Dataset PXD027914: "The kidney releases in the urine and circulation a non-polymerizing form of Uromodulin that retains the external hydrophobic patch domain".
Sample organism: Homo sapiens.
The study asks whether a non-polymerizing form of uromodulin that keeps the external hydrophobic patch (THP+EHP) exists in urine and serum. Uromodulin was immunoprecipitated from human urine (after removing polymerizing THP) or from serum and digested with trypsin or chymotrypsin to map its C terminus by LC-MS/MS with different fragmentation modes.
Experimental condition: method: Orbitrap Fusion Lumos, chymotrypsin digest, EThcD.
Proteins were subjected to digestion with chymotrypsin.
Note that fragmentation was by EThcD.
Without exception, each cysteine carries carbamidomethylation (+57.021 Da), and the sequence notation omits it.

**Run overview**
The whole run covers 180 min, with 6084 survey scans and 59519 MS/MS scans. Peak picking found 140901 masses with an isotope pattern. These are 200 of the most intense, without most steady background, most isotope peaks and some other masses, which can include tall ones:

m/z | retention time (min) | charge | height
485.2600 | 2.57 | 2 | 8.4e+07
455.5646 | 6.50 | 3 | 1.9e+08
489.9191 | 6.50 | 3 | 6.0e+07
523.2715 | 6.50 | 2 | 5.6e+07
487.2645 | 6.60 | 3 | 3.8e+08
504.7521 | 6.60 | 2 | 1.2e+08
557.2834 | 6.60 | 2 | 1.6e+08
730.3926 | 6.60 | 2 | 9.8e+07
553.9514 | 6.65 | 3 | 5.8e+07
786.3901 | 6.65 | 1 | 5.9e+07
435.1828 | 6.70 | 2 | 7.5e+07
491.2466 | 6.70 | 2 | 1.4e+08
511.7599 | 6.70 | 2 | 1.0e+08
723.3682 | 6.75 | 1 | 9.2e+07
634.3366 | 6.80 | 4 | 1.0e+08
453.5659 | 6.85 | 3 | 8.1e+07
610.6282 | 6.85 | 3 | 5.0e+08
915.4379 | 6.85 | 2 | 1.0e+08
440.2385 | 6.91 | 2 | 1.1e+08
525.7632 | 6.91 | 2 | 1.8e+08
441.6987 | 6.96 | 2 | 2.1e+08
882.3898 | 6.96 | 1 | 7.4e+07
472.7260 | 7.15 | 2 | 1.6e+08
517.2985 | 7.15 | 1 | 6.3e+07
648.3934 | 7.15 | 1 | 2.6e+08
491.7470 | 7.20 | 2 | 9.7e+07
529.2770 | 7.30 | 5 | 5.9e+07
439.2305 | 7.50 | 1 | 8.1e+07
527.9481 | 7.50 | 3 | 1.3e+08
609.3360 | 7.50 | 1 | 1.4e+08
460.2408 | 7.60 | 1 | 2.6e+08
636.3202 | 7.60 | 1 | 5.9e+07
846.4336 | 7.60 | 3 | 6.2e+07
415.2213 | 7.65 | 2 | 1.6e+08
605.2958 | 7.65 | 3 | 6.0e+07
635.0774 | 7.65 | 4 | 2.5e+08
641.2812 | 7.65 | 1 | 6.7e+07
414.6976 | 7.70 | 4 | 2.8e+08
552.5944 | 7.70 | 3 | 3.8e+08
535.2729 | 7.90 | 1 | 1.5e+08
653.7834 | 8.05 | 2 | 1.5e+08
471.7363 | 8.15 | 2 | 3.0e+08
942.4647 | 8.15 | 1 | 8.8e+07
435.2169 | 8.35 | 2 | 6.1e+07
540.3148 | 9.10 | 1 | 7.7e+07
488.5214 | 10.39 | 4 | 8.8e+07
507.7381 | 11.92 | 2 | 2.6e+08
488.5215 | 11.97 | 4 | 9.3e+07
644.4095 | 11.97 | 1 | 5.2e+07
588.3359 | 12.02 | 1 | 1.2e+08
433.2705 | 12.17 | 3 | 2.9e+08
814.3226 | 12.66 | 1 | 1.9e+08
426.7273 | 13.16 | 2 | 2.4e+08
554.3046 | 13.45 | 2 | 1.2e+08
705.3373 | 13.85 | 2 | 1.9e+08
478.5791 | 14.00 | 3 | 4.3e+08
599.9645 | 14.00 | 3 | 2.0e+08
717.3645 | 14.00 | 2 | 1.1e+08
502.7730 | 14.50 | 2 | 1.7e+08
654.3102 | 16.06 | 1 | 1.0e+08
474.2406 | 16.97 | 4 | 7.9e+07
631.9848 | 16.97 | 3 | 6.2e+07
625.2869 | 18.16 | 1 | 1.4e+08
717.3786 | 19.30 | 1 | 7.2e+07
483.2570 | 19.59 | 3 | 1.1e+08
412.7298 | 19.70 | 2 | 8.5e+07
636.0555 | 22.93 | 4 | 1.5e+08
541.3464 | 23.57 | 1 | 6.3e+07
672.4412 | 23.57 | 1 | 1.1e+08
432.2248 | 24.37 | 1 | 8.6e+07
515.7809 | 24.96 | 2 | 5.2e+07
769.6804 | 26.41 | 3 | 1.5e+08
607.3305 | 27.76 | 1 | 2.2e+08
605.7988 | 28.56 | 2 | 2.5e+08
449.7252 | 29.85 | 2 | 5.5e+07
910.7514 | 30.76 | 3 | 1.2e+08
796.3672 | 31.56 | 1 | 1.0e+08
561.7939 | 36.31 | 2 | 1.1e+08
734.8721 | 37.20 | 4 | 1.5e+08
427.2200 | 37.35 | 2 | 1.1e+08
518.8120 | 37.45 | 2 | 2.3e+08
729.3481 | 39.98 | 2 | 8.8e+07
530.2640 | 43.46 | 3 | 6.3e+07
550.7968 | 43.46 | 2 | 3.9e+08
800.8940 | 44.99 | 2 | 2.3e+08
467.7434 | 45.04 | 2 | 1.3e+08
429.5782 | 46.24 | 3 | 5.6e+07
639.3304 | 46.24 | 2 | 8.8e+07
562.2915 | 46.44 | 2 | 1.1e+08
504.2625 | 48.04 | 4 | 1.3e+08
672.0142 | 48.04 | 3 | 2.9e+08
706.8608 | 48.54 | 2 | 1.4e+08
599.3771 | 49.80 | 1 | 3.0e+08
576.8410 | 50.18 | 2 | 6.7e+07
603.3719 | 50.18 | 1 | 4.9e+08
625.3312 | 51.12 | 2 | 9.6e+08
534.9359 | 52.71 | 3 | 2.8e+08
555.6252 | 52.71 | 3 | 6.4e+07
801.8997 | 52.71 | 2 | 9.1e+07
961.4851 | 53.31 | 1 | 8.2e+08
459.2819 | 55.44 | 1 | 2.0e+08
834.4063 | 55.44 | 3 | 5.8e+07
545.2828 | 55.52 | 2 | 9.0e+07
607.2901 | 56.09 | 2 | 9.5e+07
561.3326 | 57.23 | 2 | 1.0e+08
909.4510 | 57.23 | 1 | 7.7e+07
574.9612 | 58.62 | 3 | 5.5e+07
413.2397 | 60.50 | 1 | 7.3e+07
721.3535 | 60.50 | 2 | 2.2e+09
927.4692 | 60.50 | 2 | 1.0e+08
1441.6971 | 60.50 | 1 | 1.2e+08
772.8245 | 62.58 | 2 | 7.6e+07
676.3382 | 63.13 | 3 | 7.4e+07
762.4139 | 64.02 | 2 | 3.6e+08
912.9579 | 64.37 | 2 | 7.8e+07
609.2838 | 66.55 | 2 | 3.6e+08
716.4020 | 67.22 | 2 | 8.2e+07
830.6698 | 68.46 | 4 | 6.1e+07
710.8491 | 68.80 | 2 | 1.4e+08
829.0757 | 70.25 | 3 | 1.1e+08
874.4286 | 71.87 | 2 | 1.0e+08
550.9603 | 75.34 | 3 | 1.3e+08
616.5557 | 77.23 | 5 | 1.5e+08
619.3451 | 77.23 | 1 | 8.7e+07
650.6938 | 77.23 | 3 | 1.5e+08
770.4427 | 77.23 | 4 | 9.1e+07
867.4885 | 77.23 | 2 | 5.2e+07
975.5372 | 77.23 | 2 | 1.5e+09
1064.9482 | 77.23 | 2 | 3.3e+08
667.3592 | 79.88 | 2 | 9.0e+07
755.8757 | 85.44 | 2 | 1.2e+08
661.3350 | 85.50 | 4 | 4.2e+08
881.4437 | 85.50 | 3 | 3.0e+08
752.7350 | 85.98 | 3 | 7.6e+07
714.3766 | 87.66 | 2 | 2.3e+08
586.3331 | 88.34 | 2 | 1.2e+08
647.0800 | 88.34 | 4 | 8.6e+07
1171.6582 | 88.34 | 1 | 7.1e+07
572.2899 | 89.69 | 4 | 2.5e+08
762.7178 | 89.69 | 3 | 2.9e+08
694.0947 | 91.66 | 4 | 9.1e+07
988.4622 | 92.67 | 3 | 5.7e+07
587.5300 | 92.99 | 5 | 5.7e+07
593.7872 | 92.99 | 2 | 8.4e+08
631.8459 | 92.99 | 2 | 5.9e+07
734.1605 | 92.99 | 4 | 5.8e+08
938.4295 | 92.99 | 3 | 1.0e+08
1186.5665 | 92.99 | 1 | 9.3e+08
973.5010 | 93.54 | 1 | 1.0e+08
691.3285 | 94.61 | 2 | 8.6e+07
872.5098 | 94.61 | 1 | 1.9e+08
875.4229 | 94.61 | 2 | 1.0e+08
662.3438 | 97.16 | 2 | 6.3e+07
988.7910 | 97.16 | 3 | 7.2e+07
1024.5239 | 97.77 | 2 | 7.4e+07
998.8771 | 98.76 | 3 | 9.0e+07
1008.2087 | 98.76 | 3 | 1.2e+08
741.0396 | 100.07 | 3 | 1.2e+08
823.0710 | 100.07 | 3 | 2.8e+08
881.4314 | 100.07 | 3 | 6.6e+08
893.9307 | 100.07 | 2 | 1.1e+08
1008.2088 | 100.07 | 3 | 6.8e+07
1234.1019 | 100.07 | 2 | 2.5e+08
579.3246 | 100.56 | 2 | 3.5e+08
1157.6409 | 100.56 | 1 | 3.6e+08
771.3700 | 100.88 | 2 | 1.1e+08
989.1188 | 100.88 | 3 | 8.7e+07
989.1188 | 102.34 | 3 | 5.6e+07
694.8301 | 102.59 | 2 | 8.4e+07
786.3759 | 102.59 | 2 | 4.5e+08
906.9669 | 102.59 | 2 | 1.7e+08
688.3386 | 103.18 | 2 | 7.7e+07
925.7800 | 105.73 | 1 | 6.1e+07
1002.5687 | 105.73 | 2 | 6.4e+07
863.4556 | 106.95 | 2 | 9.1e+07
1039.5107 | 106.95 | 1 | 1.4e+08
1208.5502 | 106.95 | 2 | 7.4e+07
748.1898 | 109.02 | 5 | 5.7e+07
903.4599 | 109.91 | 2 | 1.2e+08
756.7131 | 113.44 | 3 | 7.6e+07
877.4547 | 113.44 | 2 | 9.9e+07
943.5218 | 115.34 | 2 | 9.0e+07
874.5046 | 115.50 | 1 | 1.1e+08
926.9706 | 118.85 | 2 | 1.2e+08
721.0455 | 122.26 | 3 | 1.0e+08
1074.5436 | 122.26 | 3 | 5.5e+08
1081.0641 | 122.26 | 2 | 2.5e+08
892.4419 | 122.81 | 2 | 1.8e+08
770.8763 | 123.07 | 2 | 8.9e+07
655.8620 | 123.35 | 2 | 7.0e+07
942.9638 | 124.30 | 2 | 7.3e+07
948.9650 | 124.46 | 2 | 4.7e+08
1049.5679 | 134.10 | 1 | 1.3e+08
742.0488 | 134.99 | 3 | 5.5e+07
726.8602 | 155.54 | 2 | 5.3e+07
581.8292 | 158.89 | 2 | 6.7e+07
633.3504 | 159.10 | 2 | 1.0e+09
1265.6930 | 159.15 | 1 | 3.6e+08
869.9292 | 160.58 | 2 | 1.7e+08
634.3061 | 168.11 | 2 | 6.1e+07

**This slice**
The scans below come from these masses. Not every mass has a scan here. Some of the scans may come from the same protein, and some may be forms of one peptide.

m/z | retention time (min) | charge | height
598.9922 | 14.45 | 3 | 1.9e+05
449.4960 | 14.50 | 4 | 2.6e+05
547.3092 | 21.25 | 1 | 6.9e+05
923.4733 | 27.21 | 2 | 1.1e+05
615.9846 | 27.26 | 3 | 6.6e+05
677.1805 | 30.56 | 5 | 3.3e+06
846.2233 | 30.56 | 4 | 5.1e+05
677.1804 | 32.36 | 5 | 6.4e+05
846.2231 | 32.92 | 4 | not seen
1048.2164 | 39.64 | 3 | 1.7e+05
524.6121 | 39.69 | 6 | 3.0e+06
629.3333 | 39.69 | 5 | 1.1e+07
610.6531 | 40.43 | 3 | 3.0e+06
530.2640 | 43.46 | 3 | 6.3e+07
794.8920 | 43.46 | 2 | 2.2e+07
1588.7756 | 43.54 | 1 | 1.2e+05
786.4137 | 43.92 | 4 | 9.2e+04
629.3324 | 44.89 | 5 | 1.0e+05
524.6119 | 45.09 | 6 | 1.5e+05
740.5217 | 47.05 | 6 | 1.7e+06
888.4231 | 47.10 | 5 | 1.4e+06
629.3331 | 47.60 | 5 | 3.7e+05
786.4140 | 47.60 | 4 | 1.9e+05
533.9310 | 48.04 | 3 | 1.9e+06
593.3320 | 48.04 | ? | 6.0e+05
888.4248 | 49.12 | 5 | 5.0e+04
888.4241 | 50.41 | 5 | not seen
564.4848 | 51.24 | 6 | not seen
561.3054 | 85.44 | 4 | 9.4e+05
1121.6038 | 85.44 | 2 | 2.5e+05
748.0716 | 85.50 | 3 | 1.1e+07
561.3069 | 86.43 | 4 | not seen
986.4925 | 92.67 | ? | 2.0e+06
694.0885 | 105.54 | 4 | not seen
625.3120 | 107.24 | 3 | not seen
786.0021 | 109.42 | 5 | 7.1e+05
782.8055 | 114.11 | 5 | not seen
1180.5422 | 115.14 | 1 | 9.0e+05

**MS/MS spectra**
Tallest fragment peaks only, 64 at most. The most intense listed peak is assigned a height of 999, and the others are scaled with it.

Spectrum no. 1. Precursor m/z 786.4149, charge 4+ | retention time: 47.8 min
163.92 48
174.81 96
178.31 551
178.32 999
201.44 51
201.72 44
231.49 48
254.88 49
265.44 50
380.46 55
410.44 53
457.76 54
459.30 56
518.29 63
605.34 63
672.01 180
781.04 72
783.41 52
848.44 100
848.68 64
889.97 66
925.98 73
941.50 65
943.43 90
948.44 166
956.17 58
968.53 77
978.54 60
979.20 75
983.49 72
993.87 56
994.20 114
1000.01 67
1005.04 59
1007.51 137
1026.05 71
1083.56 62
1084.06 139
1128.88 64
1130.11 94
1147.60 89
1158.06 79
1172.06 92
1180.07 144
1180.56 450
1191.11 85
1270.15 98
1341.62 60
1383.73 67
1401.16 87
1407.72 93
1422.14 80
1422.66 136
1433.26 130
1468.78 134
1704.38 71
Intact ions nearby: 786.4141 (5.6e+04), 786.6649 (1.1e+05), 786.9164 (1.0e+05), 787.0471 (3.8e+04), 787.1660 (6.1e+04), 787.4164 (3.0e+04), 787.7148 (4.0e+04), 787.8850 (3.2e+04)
Candidate peptides: {"TCVVAHEALPNRVTERTVDKSTGKPTLY": 0.90}
Annotation:
- z5+, 605.34
- c14++, 783.41
- y15++, 848.44
- z16++, 889.97
- c16++, 925.98
- z9+, 978.54
- c18++, 1026.05
- c19++, 1083.56
- c19++ iso1, 1084.06
- z20++, 1130.11
- c20++, 1147.60
- c21++, 1191.11
- c23++, 1270.15
- z25++, 1383.73
- c26++, 1433.26

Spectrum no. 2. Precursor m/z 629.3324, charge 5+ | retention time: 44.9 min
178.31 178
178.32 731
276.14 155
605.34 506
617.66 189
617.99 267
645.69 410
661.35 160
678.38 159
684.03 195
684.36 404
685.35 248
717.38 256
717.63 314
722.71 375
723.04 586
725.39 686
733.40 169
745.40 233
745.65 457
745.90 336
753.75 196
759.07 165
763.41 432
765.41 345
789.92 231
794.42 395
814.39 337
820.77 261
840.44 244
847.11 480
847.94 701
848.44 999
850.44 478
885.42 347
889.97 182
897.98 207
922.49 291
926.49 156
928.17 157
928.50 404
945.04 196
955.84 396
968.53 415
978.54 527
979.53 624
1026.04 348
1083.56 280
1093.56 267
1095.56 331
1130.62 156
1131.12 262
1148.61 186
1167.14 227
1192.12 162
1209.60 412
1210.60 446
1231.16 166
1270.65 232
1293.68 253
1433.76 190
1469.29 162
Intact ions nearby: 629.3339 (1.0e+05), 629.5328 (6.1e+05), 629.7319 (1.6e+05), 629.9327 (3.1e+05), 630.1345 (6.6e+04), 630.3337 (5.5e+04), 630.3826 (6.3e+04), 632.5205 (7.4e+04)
Same neutral mass as scan 1, in a different charge state, but 3 min earlier. Shared peaks include scan 1's c18++, c19++, z5+, z9+ and z16++.
Candidate peptides: {"TCVVAHEALPNRVTERTVDKSTGKPTLY": 0.99}
Annotation:
- z5+, 605.34
- c16+++, 617.66
- c16+++ iso1, 617.99
- z17+++, 645.69
- y6-NH3+, 661.35
- y6+, 678.38
- c18+++, 684.36
- c6+, 685.35
- c19+++, 722.71
- c19+++ iso1, 723.04
- z13++, 725.39
- z20+++, 753.75
- z7+, 763.41
- c20+++, 765.41
- z14++, 789.92
- c21+++, 794.42
- c7+, 814.39
- z15++, 840.44
- c23+++, 847.11
- c15++, 847.94
- c15++ iso1, 848.44
- z8+, 850.44
- c8+, 885.42
- z16++, 889.97
- y16++, 897.98
- y25+++, 928.17
- y25+++ iso1, 928.50
- c26+++, 955.84
- z9+, 978.54
- z9+ iso1, 979.53
- c18++, 1026.04
- c19++, 1083.56
- z10+, 1093.56
- c10+, 1095.56
- c11+, 1209.60
- c11+ iso1, 1210.60
- z12+, 1293.68

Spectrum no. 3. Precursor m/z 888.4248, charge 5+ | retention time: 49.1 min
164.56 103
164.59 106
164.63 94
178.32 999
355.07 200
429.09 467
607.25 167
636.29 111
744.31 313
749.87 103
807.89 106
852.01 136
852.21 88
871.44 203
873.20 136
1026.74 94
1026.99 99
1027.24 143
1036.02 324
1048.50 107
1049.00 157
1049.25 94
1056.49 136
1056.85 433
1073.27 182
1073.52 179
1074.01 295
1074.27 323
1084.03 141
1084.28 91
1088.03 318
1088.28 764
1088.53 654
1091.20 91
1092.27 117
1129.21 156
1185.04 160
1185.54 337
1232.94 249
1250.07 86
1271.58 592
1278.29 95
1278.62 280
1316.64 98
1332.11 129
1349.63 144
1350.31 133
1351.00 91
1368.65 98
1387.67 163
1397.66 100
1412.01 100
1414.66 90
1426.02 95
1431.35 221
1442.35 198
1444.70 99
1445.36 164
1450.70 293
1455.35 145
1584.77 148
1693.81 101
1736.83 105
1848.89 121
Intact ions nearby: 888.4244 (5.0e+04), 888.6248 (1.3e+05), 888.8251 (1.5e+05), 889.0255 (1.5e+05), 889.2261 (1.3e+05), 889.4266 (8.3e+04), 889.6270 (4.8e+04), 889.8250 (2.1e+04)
Candidate peptides: {"TCNVDHKPSNTKVDKTVERKCCVECPPCPAPPVAGPSVF": 0.90}
Annotation:
- c5+, 607.25
- c11++, 636.29
- c6+, 744.31
- c13++, 749.87
- c15++, 871.44
- c18++, 1036.02
- b26+++, 1048.50
- c9+, 1056.49
- z28+++, 1056.85
- z21++, 1185.04
- z21++ iso1, 1185.54
- c11+, 1271.58
- z34+++, 1278.29
- z34+++ iso1, 1278.62
- z35+++, 1316.64
- z24++, 1349.63
- c36+++, 1368.65
- c23++, 1387.67
- c37+++, 1397.66
- z28++, 1584.77

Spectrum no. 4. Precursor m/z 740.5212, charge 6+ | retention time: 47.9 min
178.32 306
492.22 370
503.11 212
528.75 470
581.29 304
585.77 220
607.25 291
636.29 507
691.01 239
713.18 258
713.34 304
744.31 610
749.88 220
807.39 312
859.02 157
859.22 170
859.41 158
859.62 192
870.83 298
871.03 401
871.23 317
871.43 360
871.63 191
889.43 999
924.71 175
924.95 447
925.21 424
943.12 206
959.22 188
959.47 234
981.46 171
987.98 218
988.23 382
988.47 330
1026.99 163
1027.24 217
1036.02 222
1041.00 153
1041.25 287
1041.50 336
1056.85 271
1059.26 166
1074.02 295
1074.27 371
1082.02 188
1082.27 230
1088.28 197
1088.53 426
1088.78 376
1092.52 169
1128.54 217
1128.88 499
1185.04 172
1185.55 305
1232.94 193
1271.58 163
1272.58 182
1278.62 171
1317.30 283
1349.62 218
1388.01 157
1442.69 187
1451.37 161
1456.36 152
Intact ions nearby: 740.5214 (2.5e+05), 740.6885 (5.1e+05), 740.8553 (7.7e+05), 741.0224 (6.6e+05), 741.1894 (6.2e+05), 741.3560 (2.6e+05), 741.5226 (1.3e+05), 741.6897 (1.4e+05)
The same neutral mass as scan 3, at another charge. The peaks in common include that scan's c11+, c11++, c13++, c15++, c18++, z21++, z24++ and z28+++.
Candidate peptides: {"TCNVDHKPSNTKVDKTVERKCCVECPPCPAPPVAGPSVF": 0.90}
Annotation:
- c4+, 492.22
- c9++, 528.75
- c15+++, 581.29
- c10++, 585.77
- c5+, 607.25
- c11++, 636.29
- c18+++, 691.01
- c6+, 744.31
- c13++, 749.88
- c14++, 807.39
- c15++, 871.43
- c18++, 1036.02
- z28+++, 1056.85
- z30+++, 1128.54
- z30+++ iso1, 1128.88
- z21++, 1185.04
- z21++ iso1, 1185.55
- c11+, 1271.58
- c11+ iso1, 1272.58
- c34+++, 1317.30
- z24++, 1349.62

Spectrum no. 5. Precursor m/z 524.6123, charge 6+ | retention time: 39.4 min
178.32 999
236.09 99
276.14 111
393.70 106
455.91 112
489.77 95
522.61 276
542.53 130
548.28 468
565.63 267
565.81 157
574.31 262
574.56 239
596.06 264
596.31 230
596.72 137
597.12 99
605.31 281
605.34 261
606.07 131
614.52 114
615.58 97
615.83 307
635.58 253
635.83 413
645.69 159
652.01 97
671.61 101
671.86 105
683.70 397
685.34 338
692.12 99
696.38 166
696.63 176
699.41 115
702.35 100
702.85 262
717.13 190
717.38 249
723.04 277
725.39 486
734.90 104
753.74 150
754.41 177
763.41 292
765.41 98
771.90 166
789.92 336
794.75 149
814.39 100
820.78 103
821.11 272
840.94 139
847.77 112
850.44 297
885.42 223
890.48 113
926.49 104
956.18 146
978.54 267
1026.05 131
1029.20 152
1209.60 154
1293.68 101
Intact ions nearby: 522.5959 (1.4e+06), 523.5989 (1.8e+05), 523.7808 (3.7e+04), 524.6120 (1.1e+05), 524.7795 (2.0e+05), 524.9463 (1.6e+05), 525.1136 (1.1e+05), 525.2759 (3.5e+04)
Same neutral mass as scan 1, in a different charge state, but 8 min earlier. Recurring here: that scan's c18++, z5+ and z9+.
Candidate peptides: {"TCVVAHEALPNRVTERTVDKSTGKPTLY": 0.99}
Annotation:
- c12+++, 455.91
- z9++, 489.77
- c14+++, 522.61
- c5+, 548.28
- c15+++, 565.63
- y11-NH3++, 596.31
- c11++, 605.31
- z5+, 605.34
- z17+++, 645.69
- z18+++, 683.70
- c6+, 685.34
- z13++, 725.39
- z20+++, 753.74
- z7+, 763.41
- c20+++, 765.41
- z14++, 789.92
- c7+, 814.39
- z8+, 850.44
- c8+, 885.42
- z9+, 978.54
- c18++, 1026.05
- c11+, 1209.60
- z12+, 1293.68

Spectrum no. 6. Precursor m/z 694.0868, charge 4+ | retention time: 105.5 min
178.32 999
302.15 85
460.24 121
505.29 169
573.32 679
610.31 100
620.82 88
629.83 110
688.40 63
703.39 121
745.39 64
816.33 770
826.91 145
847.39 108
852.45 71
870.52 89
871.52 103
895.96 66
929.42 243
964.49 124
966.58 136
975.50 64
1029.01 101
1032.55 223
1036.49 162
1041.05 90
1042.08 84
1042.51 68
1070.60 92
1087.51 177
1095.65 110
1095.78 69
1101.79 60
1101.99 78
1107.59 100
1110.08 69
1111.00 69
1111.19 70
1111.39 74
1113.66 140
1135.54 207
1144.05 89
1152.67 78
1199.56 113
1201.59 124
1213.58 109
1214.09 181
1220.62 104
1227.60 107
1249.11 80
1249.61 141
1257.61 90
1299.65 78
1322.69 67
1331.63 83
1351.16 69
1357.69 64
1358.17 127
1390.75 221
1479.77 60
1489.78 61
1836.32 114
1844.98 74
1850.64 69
Candidate peptides: {"MISRTPEVTCVVVDVSHEDPEVQF": 0.90}
Annotation:
- c4+, 505.29
- c6+, 703.39
- c13++, 745.39
- c15++, 852.45
- c16++, 895.96
- c17++, 964.49
- c18++, 1029.01
- c9+, 1032.55
- z18++, 1036.49
- z20++, 1135.54
- c21++, 1199.56
- z21++, 1213.58
- z21++ iso1, 1214.09
- c22++, 1249.11
- c22++ iso1, 1249.61
- b11-NH3+, 1257.61
- c13+, 1489.78

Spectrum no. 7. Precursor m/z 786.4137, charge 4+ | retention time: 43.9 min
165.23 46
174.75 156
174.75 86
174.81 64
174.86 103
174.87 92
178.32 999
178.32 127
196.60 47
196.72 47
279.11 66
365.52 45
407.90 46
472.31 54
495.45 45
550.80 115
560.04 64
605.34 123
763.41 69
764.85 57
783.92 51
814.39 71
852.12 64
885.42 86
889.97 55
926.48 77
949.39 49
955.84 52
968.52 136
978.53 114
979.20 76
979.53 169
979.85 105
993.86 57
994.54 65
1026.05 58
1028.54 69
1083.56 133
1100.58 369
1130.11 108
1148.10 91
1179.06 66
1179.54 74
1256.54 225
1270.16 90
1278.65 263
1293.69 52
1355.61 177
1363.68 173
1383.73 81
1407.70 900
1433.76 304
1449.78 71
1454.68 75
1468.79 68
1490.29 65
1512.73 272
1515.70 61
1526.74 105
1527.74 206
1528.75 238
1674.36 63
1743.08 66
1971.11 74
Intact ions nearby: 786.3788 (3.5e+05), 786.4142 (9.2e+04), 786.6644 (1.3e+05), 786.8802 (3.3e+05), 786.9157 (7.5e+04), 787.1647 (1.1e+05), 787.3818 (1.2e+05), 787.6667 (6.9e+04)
The same neutral mass as scan 2, in a different charge state. Shared peaks include scan 2's c18++, c19++, c26+++, z5+, z7+, z9+, z12+ and z16++.
Candidate peptides: {"TCVVAHEALPNRVTERTVDKSTGKPTLY": 0.90}
Annotation:
- c2+, 279.11
- z5+, 605.34
- z7+, 763.41
- c7+, 814.39
- c8+, 885.42
- z16++, 889.97
- c26+++, 955.84
- z9+, 978.53
- c18++, 1026.05
- c19++, 1083.56
- z20++, 1130.11
- c23++, 1270.16
- z12+, 1293.69
- z25++, 1383.73
- z13+, 1449.78

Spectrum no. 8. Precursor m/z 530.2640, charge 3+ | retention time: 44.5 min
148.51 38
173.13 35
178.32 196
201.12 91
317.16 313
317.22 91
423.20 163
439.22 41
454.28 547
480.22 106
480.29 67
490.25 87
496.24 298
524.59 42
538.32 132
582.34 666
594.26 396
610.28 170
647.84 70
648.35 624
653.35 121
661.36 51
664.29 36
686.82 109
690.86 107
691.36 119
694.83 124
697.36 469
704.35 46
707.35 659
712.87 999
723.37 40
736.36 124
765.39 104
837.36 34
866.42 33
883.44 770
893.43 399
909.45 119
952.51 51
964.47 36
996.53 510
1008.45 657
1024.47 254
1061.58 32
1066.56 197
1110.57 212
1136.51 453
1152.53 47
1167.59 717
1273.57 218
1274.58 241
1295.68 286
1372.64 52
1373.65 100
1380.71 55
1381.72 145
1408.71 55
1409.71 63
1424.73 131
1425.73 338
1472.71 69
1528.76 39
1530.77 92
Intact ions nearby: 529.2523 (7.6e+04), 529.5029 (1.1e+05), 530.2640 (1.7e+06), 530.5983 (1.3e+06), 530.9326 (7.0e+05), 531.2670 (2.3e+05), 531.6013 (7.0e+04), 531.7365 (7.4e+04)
Candidate peptides: {"TVVHQDWLNGKEY": 0.99}
Annotation:
- a2+, 173.13
- b2+, 201.12
- c3+, 317.22
- z3+, 423.20
- y3+, 439.22
- c4+, 454.28
- z4+, 480.22
- b8++, 490.25
- y4+, 496.24
- p-NH3+++, 524.59
- c5+, 582.34
- z5+, 594.26
- y5+, 610.28
- c11++, 648.35
- z11++, 686.82
- y11++, 694.83
- c6+, 697.36
- b12++, 704.35
- z6+, 707.35
- c12++, 712.87
- y6+, 723.37
- z12++, 736.36
- b7+, 866.42
- c7+, 883.44
- z7+, 893.43
- y7+, 909.45
- c8+, 996.53
- z8+, 1008.45
- y8+, 1024.47
- c9+, 1110.57
- z9+, 1136.51
- y9+, 1152.53
- c10+, 1167.59
- z10+, 1273.57
- z10+H+, 1274.58
- c11+, 1295.68
- z11+, 1372.64
- z11+H+, 1373.65
- c12+, 1424.73
- z12+H+, 1472.71

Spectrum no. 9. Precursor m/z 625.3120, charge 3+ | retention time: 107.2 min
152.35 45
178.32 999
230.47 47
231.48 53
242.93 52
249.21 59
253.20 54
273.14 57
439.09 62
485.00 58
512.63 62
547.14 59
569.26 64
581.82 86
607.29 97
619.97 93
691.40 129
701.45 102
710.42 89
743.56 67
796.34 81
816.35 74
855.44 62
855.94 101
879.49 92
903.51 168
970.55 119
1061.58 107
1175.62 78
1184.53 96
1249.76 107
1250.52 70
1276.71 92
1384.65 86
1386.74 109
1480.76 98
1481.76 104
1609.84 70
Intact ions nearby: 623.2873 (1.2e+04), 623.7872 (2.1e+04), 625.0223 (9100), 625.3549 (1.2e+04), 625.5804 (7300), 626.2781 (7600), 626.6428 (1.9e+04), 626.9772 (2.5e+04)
Candidate peptides: {"SLSSVVTVPSSNFGTQTY": 0.90}
Annotation:
- y5+, 569.26
- c7+, 691.40
- c11+, 1061.58
- c12+, 1175.62
- z11+, 1184.53
- z13+, 1384.65
- c15+, 1480.76
- c15+ iso1, 1481.76

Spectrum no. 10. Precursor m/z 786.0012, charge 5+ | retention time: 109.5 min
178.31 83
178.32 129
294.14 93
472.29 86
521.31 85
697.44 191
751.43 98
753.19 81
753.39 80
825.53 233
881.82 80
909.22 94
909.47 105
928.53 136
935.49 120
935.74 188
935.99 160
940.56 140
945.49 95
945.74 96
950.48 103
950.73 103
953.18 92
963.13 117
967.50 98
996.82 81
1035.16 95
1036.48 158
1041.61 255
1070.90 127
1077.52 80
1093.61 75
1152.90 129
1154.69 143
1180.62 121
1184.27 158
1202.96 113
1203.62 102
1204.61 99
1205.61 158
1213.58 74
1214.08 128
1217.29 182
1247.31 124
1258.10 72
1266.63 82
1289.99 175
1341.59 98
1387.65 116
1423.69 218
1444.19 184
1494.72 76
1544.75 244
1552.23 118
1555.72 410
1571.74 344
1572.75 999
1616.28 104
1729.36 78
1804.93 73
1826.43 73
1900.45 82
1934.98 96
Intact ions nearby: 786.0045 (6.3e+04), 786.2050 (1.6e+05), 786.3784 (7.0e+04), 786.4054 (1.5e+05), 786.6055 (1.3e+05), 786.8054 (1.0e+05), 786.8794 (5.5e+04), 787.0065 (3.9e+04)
Candidate peptides: {"LFPPKPKDTLM[Oxidation]ISRTPEVTCVVVDVSHEDPEVQF": 0.90}
Annotation:
- y2+, 294.14
- c4+, 472.29
- c9++, 521.31
- c6+, 697.44
- c13++, 751.43
- c7+, 825.53
- c16++, 928.53
- c8+, 940.56
- z18++, 1036.48
- c9+, 1041.61
- z28+++, 1077.52
- c10+, 1154.69
- c31+++, 1184.27
- z21++, 1213.58
- z21++ iso1, 1214.08
- c32+++, 1217.29

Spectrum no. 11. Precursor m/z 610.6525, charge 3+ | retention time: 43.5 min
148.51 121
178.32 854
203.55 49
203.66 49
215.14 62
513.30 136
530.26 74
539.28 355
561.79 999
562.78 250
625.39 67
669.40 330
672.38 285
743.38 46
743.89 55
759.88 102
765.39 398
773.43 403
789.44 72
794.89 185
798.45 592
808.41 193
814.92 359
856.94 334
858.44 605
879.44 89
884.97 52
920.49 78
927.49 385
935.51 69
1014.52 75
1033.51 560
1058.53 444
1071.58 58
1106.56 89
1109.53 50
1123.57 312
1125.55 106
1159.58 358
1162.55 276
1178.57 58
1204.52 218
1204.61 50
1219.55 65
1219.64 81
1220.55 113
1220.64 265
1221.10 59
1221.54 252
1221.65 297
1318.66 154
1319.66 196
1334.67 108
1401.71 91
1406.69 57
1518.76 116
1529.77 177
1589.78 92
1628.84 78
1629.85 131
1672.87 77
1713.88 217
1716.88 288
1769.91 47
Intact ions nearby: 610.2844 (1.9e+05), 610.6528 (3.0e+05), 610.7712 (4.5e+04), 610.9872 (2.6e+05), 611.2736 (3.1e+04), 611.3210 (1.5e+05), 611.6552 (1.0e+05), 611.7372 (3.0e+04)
Candidate peptides: {"TLPPSREEMTKNQVSL": 0.99}
Annotation:
- b2+, 215.14
- c5+, 513.30
- y14+++, 539.28
- b10-H2O++, 562.78
- c6+, 669.40
- z6+, 672.38
- y13++, 759.88
- c13++, 765.39
- z7+, 773.43
- y7+, 789.44
- c7+, 798.45
- y14++, 808.41
- c14++, 814.92
- z15++, 856.94
- c15++, 858.44
- y8+, 920.49
- c8+, 927.49
- z9+, 1033.51
- c9+, 1058.53
- c10+, 1159.58
- z10+, 1162.55
- y10+, 1178.57
- z11+, 1318.66
- z11+H+, 1319.66
- y11+, 1334.67
- c12+, 1401.71
- z12+H+, 1406.69
- y13+, 1518.76
- c13+, 1529.77
- c14+, 1628.84
- c14+ iso1, 1629.85
- z15+H+, 1713.88

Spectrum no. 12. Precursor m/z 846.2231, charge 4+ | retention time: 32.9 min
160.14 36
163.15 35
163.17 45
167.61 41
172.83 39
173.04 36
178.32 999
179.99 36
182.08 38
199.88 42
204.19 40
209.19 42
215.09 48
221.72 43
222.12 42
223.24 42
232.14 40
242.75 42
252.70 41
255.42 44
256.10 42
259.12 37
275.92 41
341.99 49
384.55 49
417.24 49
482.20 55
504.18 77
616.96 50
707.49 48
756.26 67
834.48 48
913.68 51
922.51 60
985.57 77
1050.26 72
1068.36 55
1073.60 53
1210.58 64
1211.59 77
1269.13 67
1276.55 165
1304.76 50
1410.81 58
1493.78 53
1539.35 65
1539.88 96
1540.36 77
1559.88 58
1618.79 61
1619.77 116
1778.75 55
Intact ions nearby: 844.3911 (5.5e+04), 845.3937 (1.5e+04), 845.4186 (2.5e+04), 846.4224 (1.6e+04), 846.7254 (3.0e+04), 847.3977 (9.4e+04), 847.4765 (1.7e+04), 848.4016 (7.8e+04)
Candidate peptides: {"KCKVSNKGLPAPIEKTISKTKGQPREPQVY": 0.90}
Annotation:
- y1+, 182.08
- b3+, 417.24
- c15++, 834.48
- z16++, 922.51
- c24++, 1304.76
- c13+, 1410.81
- z28++, 1539.35
- c14+, 1539.88
- c28++, 1559.88

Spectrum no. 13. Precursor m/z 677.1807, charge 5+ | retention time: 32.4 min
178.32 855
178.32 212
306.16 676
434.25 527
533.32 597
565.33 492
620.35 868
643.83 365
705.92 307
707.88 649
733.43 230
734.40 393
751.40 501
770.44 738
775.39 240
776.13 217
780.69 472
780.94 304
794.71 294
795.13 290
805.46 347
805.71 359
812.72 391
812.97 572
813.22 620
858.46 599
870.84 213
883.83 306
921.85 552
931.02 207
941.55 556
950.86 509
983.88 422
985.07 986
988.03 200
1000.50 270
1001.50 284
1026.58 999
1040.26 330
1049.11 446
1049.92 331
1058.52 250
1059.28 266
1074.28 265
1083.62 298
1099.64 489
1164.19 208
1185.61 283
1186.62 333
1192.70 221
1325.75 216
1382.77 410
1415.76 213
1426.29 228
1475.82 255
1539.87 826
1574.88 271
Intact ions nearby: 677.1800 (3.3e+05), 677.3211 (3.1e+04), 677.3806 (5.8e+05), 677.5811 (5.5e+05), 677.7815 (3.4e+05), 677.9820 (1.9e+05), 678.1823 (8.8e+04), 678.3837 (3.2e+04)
Candidate peptides: {"KCKVSNKGLPAPIEKTISKTKGQPREPQVY": 0.99}
Annotation:
- c2+, 306.16
- c3+, 434.25
- c4+, 533.32
- c10++, 565.33
- c5+, 620.35
- z11++, 643.83
- c13++, 705.92
- z12++, 707.88
- c20+++, 733.43
- c6+, 734.40
- z13++, 751.40
- c14++, 770.44
- z6+, 775.39
- c21+++, 776.13
- c22+++, 795.13
- z15++, 858.46
- z24+++, 883.83
- z25+++, 921.85
- c17++, 941.55
- z26+++, 950.86
- z27+++, 983.88
- c18++, 985.07
- z8+, 1000.50
- z8+H+, 1001.50
- z28+++, 1026.58
- c28+++, 1040.26
- c19++, 1049.11
- z9+H+, 1058.52
- c20++, 1099.64
- z10+, 1185.61
- z10+H+, 1186.62
- z12+H+, 1415.76
- c14+, 1539.87

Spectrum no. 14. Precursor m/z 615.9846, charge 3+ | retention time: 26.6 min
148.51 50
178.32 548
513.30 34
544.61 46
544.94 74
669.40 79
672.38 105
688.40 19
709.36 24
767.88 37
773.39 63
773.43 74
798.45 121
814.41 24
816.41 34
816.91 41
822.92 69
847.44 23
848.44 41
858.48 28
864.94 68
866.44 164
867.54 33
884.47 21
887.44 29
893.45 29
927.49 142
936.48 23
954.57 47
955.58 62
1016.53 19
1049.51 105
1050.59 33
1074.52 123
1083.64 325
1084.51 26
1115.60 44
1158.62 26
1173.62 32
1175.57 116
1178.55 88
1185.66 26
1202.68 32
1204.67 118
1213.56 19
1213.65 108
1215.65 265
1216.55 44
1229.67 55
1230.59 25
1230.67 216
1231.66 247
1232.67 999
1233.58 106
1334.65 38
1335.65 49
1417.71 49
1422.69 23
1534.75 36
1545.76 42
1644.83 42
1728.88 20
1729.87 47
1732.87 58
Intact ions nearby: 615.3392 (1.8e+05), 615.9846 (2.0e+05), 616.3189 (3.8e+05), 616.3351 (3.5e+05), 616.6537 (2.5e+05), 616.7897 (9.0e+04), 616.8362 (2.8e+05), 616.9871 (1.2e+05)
Compared with scan 11, this peptide measures about 16.00 Da heavier. Shared peaks include scan 11's c5+, c6+, c7+, c8+, z6+ and z7+. Moved by the same mass, divided by the ion's charge: scan 11's c9+ to 1074.52, c10+ to 1175.57, c12+ to 1417.71, c13+ to 1545.76, c13++ to 773.39.
Candidate peptides: {"TLPPSREEM[Oxidation]TKNQVSL": 0.99}
Annotation:
- c5+, 513.30
- y14+++, 544.61
- y14+++ iso1, 544.94
- c6+, 669.40
- z6+, 672.38
- y6+, 688.40
- c12++, 709.36
- y13++, 767.88
- c13++, 773.39
- z7+, 773.43
- c7+, 798.45
- b14++, 814.41
- y14++, 816.41
- y14++ iso1, 816.91
- c14++, 822.92
- z15++, 864.94
- c15++, 866.44
- c8+, 927.49
- y8+, 936.48
- z9+, 1049.51
- c9+, 1074.52
- c10+, 1175.57
- z10+, 1178.55
- z11+, 1334.65
- z11+H+, 1335.65
- c12+, 1417.71
- z12+H+, 1422.69
- y13+, 1534.75
- c13+, 1545.76
- c14+, 1644.83
- z15+, 1728.88
- z15+H+, 1729.87

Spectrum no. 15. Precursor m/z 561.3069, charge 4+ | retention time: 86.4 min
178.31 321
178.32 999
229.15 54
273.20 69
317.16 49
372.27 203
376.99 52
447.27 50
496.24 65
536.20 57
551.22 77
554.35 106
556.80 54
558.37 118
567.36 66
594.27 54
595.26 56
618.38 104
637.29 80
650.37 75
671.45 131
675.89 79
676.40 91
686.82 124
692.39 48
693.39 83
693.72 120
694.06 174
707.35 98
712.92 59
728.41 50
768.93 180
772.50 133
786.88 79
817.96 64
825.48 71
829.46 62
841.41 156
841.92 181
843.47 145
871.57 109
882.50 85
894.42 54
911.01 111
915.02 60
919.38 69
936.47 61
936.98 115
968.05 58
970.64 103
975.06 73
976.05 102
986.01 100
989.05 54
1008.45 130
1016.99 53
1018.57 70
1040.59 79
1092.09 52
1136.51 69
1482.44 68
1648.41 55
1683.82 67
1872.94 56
Relative to scan 8, this peptide measures about 653.43 Da heavier. Recurring here: that scan's y4+, z5+, z6+, z8+, z9+ and z11++. Shifted by that mass, divided by the ion's charge: scan 8's c3+ to 970.64 (c9+ here), c11++ to 975.06 (c17++ here).
Candidate peptides: {"RVVSVLTVVHQDWLNGKEY": 0.99}
Annotation:
- c2+, 273.20
- c3+, 372.27
- y4+, 496.24
- c10++, 554.35
- p-H2O++++, 556.80
- c5+, 558.37
- z5+, 594.27
- c11++, 618.38
- z10++, 637.29
- c17+++, 650.37
- c6+, 671.45
- c12++, 675.89
- c12++ iso1, 676.40
- z11++, 686.82
- c18+++, 693.39
- c18+++ iso1, 693.72
- c18+++ iso2, 694.06
- z6+, 707.35
- c13++, 768.93
- c7+, 772.50
- z13++, 786.88
- c14++, 825.48
- c8+, 871.57
- c15++, 882.50
- c16++, 911.01
- z16++, 936.47
- z16++ iso1, 936.98
- c9+, 970.64
- c17++, 975.06
- z17++, 986.01
- z8+, 1008.45
- z9+, 1136.51
- z16+H+, 1872.94

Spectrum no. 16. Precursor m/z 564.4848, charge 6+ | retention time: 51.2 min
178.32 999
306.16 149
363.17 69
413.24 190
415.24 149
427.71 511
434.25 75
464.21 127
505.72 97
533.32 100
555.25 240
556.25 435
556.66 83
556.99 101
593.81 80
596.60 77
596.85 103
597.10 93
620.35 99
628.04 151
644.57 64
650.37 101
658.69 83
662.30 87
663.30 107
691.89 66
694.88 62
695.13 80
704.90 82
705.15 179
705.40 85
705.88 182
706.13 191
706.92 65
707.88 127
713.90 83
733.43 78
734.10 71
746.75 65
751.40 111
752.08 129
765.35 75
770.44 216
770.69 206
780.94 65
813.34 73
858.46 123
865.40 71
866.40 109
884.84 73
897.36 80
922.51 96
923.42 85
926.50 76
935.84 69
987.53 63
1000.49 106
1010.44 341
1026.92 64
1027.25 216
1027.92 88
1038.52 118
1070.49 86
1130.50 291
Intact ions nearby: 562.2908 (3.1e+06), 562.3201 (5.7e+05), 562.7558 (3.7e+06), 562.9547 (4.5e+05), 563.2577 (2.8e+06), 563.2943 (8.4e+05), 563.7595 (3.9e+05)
The same neutral mass as scan 13, in a different charge state, but 19 min later. Shared peaks include scan 13's c4+, c5+, c14++, c20+++, z8+, z12++, z13++ and z15++.
Candidate peptides: {"KCKVSNKGLPAPIEKTISKTKGQPREPQVY": 0.90}
Annotation:
- c2+, 306.16
- c3+, 434.25
- c4+, 533.32
- c15+++, 556.66
- c15+++ iso1, 556.99
- c5+, 620.35
- c17+++, 628.04
- z12++, 707.88
- c20+++, 733.43
- z13++, 751.40
- z20+++, 752.08
- c14++, 770.44
- z15++, 858.46
- z16++, 922.51
- z8+, 1000.49

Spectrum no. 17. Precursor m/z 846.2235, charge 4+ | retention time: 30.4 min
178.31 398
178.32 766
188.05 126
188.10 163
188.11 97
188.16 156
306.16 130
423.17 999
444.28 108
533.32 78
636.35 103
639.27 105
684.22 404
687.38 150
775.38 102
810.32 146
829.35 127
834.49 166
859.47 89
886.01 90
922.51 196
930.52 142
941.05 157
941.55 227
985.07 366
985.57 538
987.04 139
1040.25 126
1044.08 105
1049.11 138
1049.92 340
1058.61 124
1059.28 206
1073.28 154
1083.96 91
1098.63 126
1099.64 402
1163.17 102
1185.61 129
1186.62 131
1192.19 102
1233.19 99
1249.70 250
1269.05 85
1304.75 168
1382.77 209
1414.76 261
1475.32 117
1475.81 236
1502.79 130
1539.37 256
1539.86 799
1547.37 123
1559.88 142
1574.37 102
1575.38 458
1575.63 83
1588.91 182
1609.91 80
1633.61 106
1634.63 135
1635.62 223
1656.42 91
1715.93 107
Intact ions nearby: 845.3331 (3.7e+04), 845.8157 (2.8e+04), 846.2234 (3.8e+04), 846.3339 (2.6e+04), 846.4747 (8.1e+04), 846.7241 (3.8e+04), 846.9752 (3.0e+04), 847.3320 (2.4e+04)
Same neutral mass as scan 16, in a different charge state, but 21 min earlier. Recurring here: scan 16's c2+, c4+ and z16++.
Candidate peptides: {"KCKVSNKGLPAPIEKTISKTKGQPREPQVY": 0.90}
Annotation:
- c2+, 306.16
- c4+, 533.32
- z6+, 775.38
- c15++, 834.49
- z16++, 922.51
- y16++, 930.52
- c17++, 941.55
- c18++, 985.07
- c18++ iso1, 985.57
- z17++, 987.04
- c28+++, 1040.25
- c19++, 1049.11
- c29+++, 1073.28
- c20++, 1099.64
- z10+, 1185.61
- z10+H+, 1186.62
- c22++, 1192.19
- c24++, 1304.75
- z12+, 1414.76
- z27++, 1475.32
- z13+H+, 1502.79
- z28++, 1539.37
- c14+, 1539.86
- y28++, 1547.37
- c28++, 1559.88
- z15+, 1715.93

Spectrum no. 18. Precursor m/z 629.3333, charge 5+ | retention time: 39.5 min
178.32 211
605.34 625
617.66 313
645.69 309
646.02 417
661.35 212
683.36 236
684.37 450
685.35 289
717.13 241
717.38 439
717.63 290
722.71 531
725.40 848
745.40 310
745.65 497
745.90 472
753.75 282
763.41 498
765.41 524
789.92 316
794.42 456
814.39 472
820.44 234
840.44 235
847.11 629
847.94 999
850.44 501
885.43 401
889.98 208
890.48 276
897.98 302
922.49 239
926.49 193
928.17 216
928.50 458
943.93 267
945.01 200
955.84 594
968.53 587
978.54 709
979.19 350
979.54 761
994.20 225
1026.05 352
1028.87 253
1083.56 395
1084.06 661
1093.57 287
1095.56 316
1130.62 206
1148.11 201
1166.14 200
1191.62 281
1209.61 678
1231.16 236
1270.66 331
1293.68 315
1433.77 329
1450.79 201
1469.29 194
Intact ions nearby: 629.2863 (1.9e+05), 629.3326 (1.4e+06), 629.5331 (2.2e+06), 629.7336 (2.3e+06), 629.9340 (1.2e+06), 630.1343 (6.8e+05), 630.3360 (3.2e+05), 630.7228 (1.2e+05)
The same neutral mass as scan 5, at another charge and at about the same time. The peaks in common include scan 5's z7+, z8+, z9+, z12+, z13++, z14++, z17+++ and z20+++.
Candidate peptides: {"TCVVAHEALPNRVTERTVDKSTGKPTLY": 0.99}
Annotation:
- z5+, 605.34
- c16+++, 617.66
- z17+++, 645.69
- z17+++ iso1, 646.02
- y6-NH3+, 661.35
- c12++, 683.36
- c18+++, 684.37
- c6+, 685.35
- c19+++, 722.71
- z13++, 725.40
- z20+++, 753.75
- z7+, 763.41
- c20+++, 765.41
- z14++, 789.92
- c21+++, 794.42
- c7+, 814.39
- z22+++, 820.44
- z15++, 840.44
- c23+++, 847.11
- c15++, 847.94
- z8+, 850.44
- c8+, 885.43
- z16++, 889.98
- z16++ iso1, 890.48
- y16++, 897.98
- y25+++, 928.17
- y25+++ iso1, 928.50
- c26+++, 955.84
- z9+, 978.54
- z9+ iso1, 979.54
- c18++, 1026.05
- c19++, 1083.56
- c19++ iso1, 1084.06
- z10+, 1093.57
- c10+, 1095.56
- y11-NH3+, 1191.62
- c11+, 1209.61
- z12+, 1293.68
- z13+H+, 1450.79

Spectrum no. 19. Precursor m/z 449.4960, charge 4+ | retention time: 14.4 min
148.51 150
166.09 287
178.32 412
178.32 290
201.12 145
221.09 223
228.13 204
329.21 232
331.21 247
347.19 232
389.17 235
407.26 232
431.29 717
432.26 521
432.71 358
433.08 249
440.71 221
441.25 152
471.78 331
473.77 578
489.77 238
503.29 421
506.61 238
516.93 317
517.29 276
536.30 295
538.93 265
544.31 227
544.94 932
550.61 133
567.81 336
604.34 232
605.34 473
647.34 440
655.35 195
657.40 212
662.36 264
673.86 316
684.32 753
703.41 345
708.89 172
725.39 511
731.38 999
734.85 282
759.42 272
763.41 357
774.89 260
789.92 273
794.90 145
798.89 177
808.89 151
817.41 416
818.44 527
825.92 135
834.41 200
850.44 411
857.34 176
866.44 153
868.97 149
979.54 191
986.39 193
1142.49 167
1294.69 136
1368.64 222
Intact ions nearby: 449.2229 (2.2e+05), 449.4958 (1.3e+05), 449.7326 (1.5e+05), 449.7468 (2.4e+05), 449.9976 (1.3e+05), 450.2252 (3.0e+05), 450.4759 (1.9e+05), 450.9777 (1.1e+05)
Relative to scan 2, this peptide measures about 1347.67 Da lighter. Recurring here: scan 2's z5+, z7+, z8+, z13++ and z14++. Moved by the same mass, divided by the ion's charge: scan 2's c26+++ to 506.61 (c14+++ here).
Candidate peptides: {"VTERTVDKSTGKPTLY": 0.99}
Annotation:
- b2+, 201.12
- c3+, 347.19
- c8++, 473.77
- z9++, 489.77
- c4+, 503.29
- c14+++, 506.61
- c9++, 517.29
- c15+++, 544.31
- c10++, 567.81
- c5+, 604.34
- z5+, 605.34
- z12++, 647.34
- y12++, 655.35
- z6+, 662.36
- c6+, 703.41
- c13++, 708.89
- z13++, 725.39
- c14++, 759.42
- z7+, 763.41
- z14++, 789.92
- c7+, 818.44
- z8+, 850.44
- z9+H+, 979.54
- z12+H+, 1294.69

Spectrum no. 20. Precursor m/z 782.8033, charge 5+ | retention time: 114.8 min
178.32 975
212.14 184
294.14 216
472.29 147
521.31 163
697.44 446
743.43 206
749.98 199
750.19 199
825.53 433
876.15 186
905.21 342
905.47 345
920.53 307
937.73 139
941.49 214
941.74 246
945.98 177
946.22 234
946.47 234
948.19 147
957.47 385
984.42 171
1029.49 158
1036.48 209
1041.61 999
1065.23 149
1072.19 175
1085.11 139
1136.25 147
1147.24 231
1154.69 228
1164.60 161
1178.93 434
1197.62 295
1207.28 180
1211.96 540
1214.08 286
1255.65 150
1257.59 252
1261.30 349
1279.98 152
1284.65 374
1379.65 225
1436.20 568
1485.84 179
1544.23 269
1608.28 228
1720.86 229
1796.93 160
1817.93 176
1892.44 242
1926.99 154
Compared with scan 10, this peptide measures about 15.99 Da lighter. Recurring here: scan 10's c4+, c6+, c7+, c9+, c9++, c10+, y2+ and z18++. Moved by the same mass, divided by the ion's charge: that scan's c13++ to 743.43, c16++ to 920.53, c31+++ to 1178.93, c32+++ to 1211.96, z28+++ to 1072.19.
Candidate peptides: {"LFPPKPKDTLMISRTPEVTCVVVDVSHEDPEVQF": 0.90}
Annotation:
- y2+, 294.14
- c4+, 472.29
- c9++, 521.31
- c6+, 697.44
- c13++, 743.43
- c7+, 825.53
- c23+++, 876.15
- c16++, 920.53
- z25+++, 957.47
- z8+, 984.42
- z27+++, 1029.49
- z18++, 1036.48
- c9+, 1041.61
- c28+++, 1065.23
- z28+++, 1072.19
- c19++, 1085.11
- z30+++, 1147.24
- c10+, 1154.69
- c31+++, 1178.93
- b21-NH3++, 1197.62
- c32+++, 1211.96
- c13+, 1485.84

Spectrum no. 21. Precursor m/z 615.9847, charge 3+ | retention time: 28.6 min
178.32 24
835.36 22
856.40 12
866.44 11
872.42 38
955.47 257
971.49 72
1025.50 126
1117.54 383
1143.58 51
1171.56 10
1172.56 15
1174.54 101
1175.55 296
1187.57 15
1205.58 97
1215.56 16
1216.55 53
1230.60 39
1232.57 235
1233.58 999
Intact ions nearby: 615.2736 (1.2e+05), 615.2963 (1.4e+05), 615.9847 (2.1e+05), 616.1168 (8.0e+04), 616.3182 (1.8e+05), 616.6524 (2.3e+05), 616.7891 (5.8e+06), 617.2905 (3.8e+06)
Candidate peptides: {"TLPPSREEM[Oxidation]TKNQVSL": 0.60}
Annotation:
- c15++, 866.44

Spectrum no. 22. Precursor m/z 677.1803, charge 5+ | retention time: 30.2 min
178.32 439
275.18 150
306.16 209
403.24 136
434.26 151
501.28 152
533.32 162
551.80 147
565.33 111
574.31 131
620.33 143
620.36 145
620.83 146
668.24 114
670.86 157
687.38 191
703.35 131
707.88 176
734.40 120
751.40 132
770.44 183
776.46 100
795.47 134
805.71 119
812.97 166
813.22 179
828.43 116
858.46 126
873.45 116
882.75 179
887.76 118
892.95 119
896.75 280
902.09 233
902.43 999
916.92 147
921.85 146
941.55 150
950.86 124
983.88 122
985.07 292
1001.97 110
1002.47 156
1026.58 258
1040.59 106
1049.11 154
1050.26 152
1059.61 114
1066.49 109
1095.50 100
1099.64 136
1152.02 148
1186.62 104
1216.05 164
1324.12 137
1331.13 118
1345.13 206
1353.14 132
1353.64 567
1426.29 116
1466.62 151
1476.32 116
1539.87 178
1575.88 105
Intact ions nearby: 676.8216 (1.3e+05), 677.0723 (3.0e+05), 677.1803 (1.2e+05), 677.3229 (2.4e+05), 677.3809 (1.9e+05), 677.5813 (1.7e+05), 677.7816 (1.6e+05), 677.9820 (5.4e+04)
Same neutral mass as scan 16, in a different charge state, but 21 min earlier. Shared peaks include scan 16's c2+, c3+, c4+, c5+, c14++, z12++, z13++ and z15++.
Candidate peptides: {"KCKVSNKGLPAPIEKTISKTKGQPREPQVY": 0.90}
Annotation:
- c2+, 306.16
- c3+, 434.26
- c4+, 533.32
- c10++, 565.33
- c5+, 620.36
- z12++, 707.88
- c6+, 734.40
- z13++, 751.40
- c14++, 770.44
- z15++, 858.46
- z25+++, 921.85
- c17++, 941.55
- z26+++, 950.86
- z27+++, 983.88
- c18++, 985.07
- z28+++, 1026.58
- c19++, 1049.11
- c20++, 1099.64
- z10+H+, 1186.62
- c14+, 1539.87

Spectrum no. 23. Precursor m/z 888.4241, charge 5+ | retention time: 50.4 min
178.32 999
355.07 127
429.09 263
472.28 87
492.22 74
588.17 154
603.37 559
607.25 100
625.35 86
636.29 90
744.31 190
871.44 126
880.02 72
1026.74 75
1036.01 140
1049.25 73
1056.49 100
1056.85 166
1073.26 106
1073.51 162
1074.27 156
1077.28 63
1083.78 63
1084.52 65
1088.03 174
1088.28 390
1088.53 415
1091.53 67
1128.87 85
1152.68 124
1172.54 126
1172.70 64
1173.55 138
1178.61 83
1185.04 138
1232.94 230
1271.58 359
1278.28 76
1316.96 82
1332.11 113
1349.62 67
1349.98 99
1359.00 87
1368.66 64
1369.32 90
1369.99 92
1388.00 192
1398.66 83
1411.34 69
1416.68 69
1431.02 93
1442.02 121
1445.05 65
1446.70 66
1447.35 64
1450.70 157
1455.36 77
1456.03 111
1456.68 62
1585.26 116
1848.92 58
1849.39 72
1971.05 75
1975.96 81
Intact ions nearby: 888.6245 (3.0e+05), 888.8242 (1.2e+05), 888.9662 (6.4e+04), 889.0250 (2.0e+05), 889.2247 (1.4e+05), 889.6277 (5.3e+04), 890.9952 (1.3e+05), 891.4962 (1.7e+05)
The same neutral mass as scan 4, at another charge, but 2 min later. Shared peaks include scan 4's c6+, c11+, c11++, c15++, c18++, z21++, z24++ and z28+++.
Candidate peptides: {"TCNVDHKPSNTKVDKTVERKCCVECPPCPAPPVAGPSVF": 0.60}
Annotation:
- c4+, 492.22
- c5+, 607.25
- c11++, 636.29
- c6+, 744.31
- c15++, 871.44
- c18++, 1036.01
- c9+, 1056.49
- z28+++, 1056.85
- z21++, 1185.04
- c11+, 1271.58
- z34+++, 1278.28
- z24++, 1349.62
- c36+++, 1368.66
- c12-H+, 1398.66

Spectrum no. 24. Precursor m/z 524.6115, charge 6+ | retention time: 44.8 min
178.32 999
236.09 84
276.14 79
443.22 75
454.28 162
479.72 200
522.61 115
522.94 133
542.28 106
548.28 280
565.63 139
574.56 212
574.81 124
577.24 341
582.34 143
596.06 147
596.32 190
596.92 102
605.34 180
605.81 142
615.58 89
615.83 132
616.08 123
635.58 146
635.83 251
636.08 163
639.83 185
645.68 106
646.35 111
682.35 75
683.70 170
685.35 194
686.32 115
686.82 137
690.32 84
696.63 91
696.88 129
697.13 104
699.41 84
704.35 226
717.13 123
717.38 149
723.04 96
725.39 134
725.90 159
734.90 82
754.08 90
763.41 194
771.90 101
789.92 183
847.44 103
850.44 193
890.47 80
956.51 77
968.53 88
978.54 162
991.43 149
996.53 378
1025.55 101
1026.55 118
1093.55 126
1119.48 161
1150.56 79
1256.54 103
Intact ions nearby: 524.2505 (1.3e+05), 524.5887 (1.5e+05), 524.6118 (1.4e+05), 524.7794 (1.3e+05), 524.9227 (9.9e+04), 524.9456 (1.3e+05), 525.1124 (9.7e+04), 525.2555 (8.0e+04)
The same neutral mass as scan 2, in a different charge state and at about the same time. Recurring here: scan 2's c6+, z5+, z7+, z8+, z9+, z13++, z14++ and z17+++.
Candidate peptides: {"TCVVAHEALPNRVTERTVDKSTGKPTLY": 0.90}
Annotation:
- c8++, 443.22
- c14+++, 522.61
- c14+++ iso1, 522.94
- c5+, 548.28
- c15+++, 565.63
- y11-NH3++, 596.32
- z5+, 605.34
- z17+++, 645.68
- z18+++, 683.70
- c6+, 685.35
- z13++, 725.39
- z13++ iso1, 725.90
- z7+, 763.41
- z14++, 789.92
- z8+, 850.44
- z9+, 978.54

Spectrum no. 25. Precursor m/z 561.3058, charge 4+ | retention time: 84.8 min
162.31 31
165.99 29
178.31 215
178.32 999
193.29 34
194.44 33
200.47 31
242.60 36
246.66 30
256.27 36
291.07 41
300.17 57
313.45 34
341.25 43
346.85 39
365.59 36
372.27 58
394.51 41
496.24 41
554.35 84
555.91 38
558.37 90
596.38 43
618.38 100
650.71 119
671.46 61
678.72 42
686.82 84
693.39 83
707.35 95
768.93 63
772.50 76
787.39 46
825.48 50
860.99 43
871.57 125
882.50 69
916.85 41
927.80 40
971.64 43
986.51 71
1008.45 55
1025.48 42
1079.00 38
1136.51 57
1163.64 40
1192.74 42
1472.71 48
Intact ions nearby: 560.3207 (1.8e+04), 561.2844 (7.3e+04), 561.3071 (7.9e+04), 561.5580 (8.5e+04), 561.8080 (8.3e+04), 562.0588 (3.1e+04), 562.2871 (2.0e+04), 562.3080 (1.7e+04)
Same precursor as scan 15, but 2 min earlier. Shared peaks include scan 15's c14++, c15++, c18+++, y4+, z6+, z8+, z9+ and z11++.
Candidate peptides: {"RVVSVLTVVHQDWLNGKEY": 0.99}
Annotation:
- c3+, 372.27
- y4+, 496.24
- c10++, 554.35
- c5+, 558.37
- c11++, 618.38
- c6+, 671.46
- z11++, 686.82
- c18+++, 693.39
- z6+, 707.35
- c13++, 768.93
- c7+, 772.50
- c14++, 825.48
- c8+, 871.57
- c15++, 882.50
- z8+, 1008.45
- z9+, 1136.51
- z12+H+, 1472.71

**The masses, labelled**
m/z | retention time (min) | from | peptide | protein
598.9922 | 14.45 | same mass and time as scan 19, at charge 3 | VTERTVDKSTGKPTLY | Immunoglobulin mu heavy chain (P0DOX6)
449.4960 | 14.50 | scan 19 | VTERTVDKSTGKPTLY | Immunoglobulin mu heavy chain (P0DOX6)
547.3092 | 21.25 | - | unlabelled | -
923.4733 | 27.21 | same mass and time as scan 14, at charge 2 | TLPPSREEM[Oxidation]TKNQVSL | IGHG2 (or a close relative)
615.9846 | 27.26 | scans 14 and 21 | TLPPSREEM[Oxidation]TKNQVSL | IGHG2 (or a close relative)
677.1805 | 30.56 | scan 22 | KCKVSNKGLPAPIEKTISKTKGQPREPQVY | IGHG2
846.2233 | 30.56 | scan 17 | KCKVSNKGLPAPIEKTISKTKGQPREPQVY | IGHG2
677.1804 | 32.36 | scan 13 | KCKVSNKGLPAPIEKTISKTKGQPREPQVY | IGHG2
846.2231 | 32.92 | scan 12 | KCKVSNKGLPAPIEKTISKTKGQPREPQVY | IGHG2
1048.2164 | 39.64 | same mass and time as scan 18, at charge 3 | TCVVAHEALPNRVTERTVDKSTGKPTLY | Immunoglobulin mu heavy chain (P0DOX6)
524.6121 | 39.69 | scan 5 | TCVVAHEALPNRVTERTVDKSTGKPTLY | Immunoglobulin mu heavy chain (P0DOX6)
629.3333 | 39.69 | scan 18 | TCVVAHEALPNRVTERTVDKSTGKPTLY | Immunoglobulin mu heavy chain (P0DOX6)
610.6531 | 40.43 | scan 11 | TLPPSREEMTKNQVSL | IGHG2 (or a close relative)
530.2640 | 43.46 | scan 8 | TVVHQDWLNGKEY | IGHG2
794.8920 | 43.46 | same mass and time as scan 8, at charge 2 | TVVHQDWLNGKEY | IGHG2
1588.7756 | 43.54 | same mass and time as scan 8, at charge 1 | TVVHQDWLNGKEY | IGHG2
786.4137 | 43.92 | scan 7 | TCVVAHEALPNRVTERTVDKSTGKPTLY | Immunoglobulin mu heavy chain (P0DOX6)
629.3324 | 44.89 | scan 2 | TCVVAHEALPNRVTERTVDKSTGKPTLY | Immunoglobulin mu heavy chain (P0DOX6)
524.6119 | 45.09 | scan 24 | TCVVAHEALPNRVTERTVDKSTGKPTLY | Immunoglobulin mu heavy chain (P0DOX6)
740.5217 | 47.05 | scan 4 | TCNVDHKPSNTKVDKTVERKCCVECPPCPAPPVAGPSVF | IGHG2
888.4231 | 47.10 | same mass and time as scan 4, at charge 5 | TCNVDHKPSNTKVDKTVERKCCVECPPCPAPPVAGPSVF | IGHG2
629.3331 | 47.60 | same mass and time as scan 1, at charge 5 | TCVVAHEALPNRVTERTVDKSTGKPTLY | Immunoglobulin mu heavy chain (P0DOX6)
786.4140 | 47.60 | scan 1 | TCVVAHEALPNRVTERTVDKSTGKPTLY | Immunoglobulin mu heavy chain (P0DOX6)
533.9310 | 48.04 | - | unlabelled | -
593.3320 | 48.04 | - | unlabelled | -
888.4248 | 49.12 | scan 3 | TCNVDHKPSNTKVDKTVERKCCVECPPCPAPPVAGPSVF | IGHG2
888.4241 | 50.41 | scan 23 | TCNVDHKPSNTKVDKTVERKCCVECPPCPAPPVAGPSVF (uncertain) | IGHG2, if the peptide is right
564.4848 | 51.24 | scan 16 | KCKVSNKGLPAPIEKTISKTKGQPREPQVY | IGHG2
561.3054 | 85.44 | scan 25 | RVVSVLTVVHQDWLNGKEY | IGHG2
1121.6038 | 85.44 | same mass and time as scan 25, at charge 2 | RVVSVLTVVHQDWLNGKEY | IGHG2
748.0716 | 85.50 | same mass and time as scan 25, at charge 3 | RVVSVLTVVHQDWLNGKEY | IGHG2
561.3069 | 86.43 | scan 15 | RVVSVLTVVHQDWLNGKEY | IGHG2
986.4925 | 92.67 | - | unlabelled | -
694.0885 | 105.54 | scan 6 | MISRTPEVTCVVVDVSHEDPEVQF | IGHG2 (or a close relative)
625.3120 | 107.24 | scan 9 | SLSSVVTVPSSNFGTQTY | IGHG2
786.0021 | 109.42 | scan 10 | LFPPKPKDTLM[Oxidation]ISRTPEVTCVVVDVSHEDPEVQF | IGHG2 (or a close relative)
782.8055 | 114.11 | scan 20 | LFPPKPKDTLMISRTPEVTCVVVDVSHEDPEVQF | IGHG2 (or a close relative)
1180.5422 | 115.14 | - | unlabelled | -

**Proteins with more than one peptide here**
- Scans 1, 2, 5, 7, 18, 19 and 24: 2 peptides of Immunoglobulin mu heavy chain (P0DOX6). These scans cover residues 535-562 of its 576 residues.
- Scans 3, 4, 6, 8, 9, 10, 11, 12, 13, 14, 15, 16, 17, 20, 22 and 25: 8 peptides of Immunoglobulin heavy constant gamma 2 (IGHG2, P01859). These scans cover residues 64-154 and 180-244 of its 395 residues. 3 of the peptides could also come from a close relative. Scans 21 and 23 may belong here too.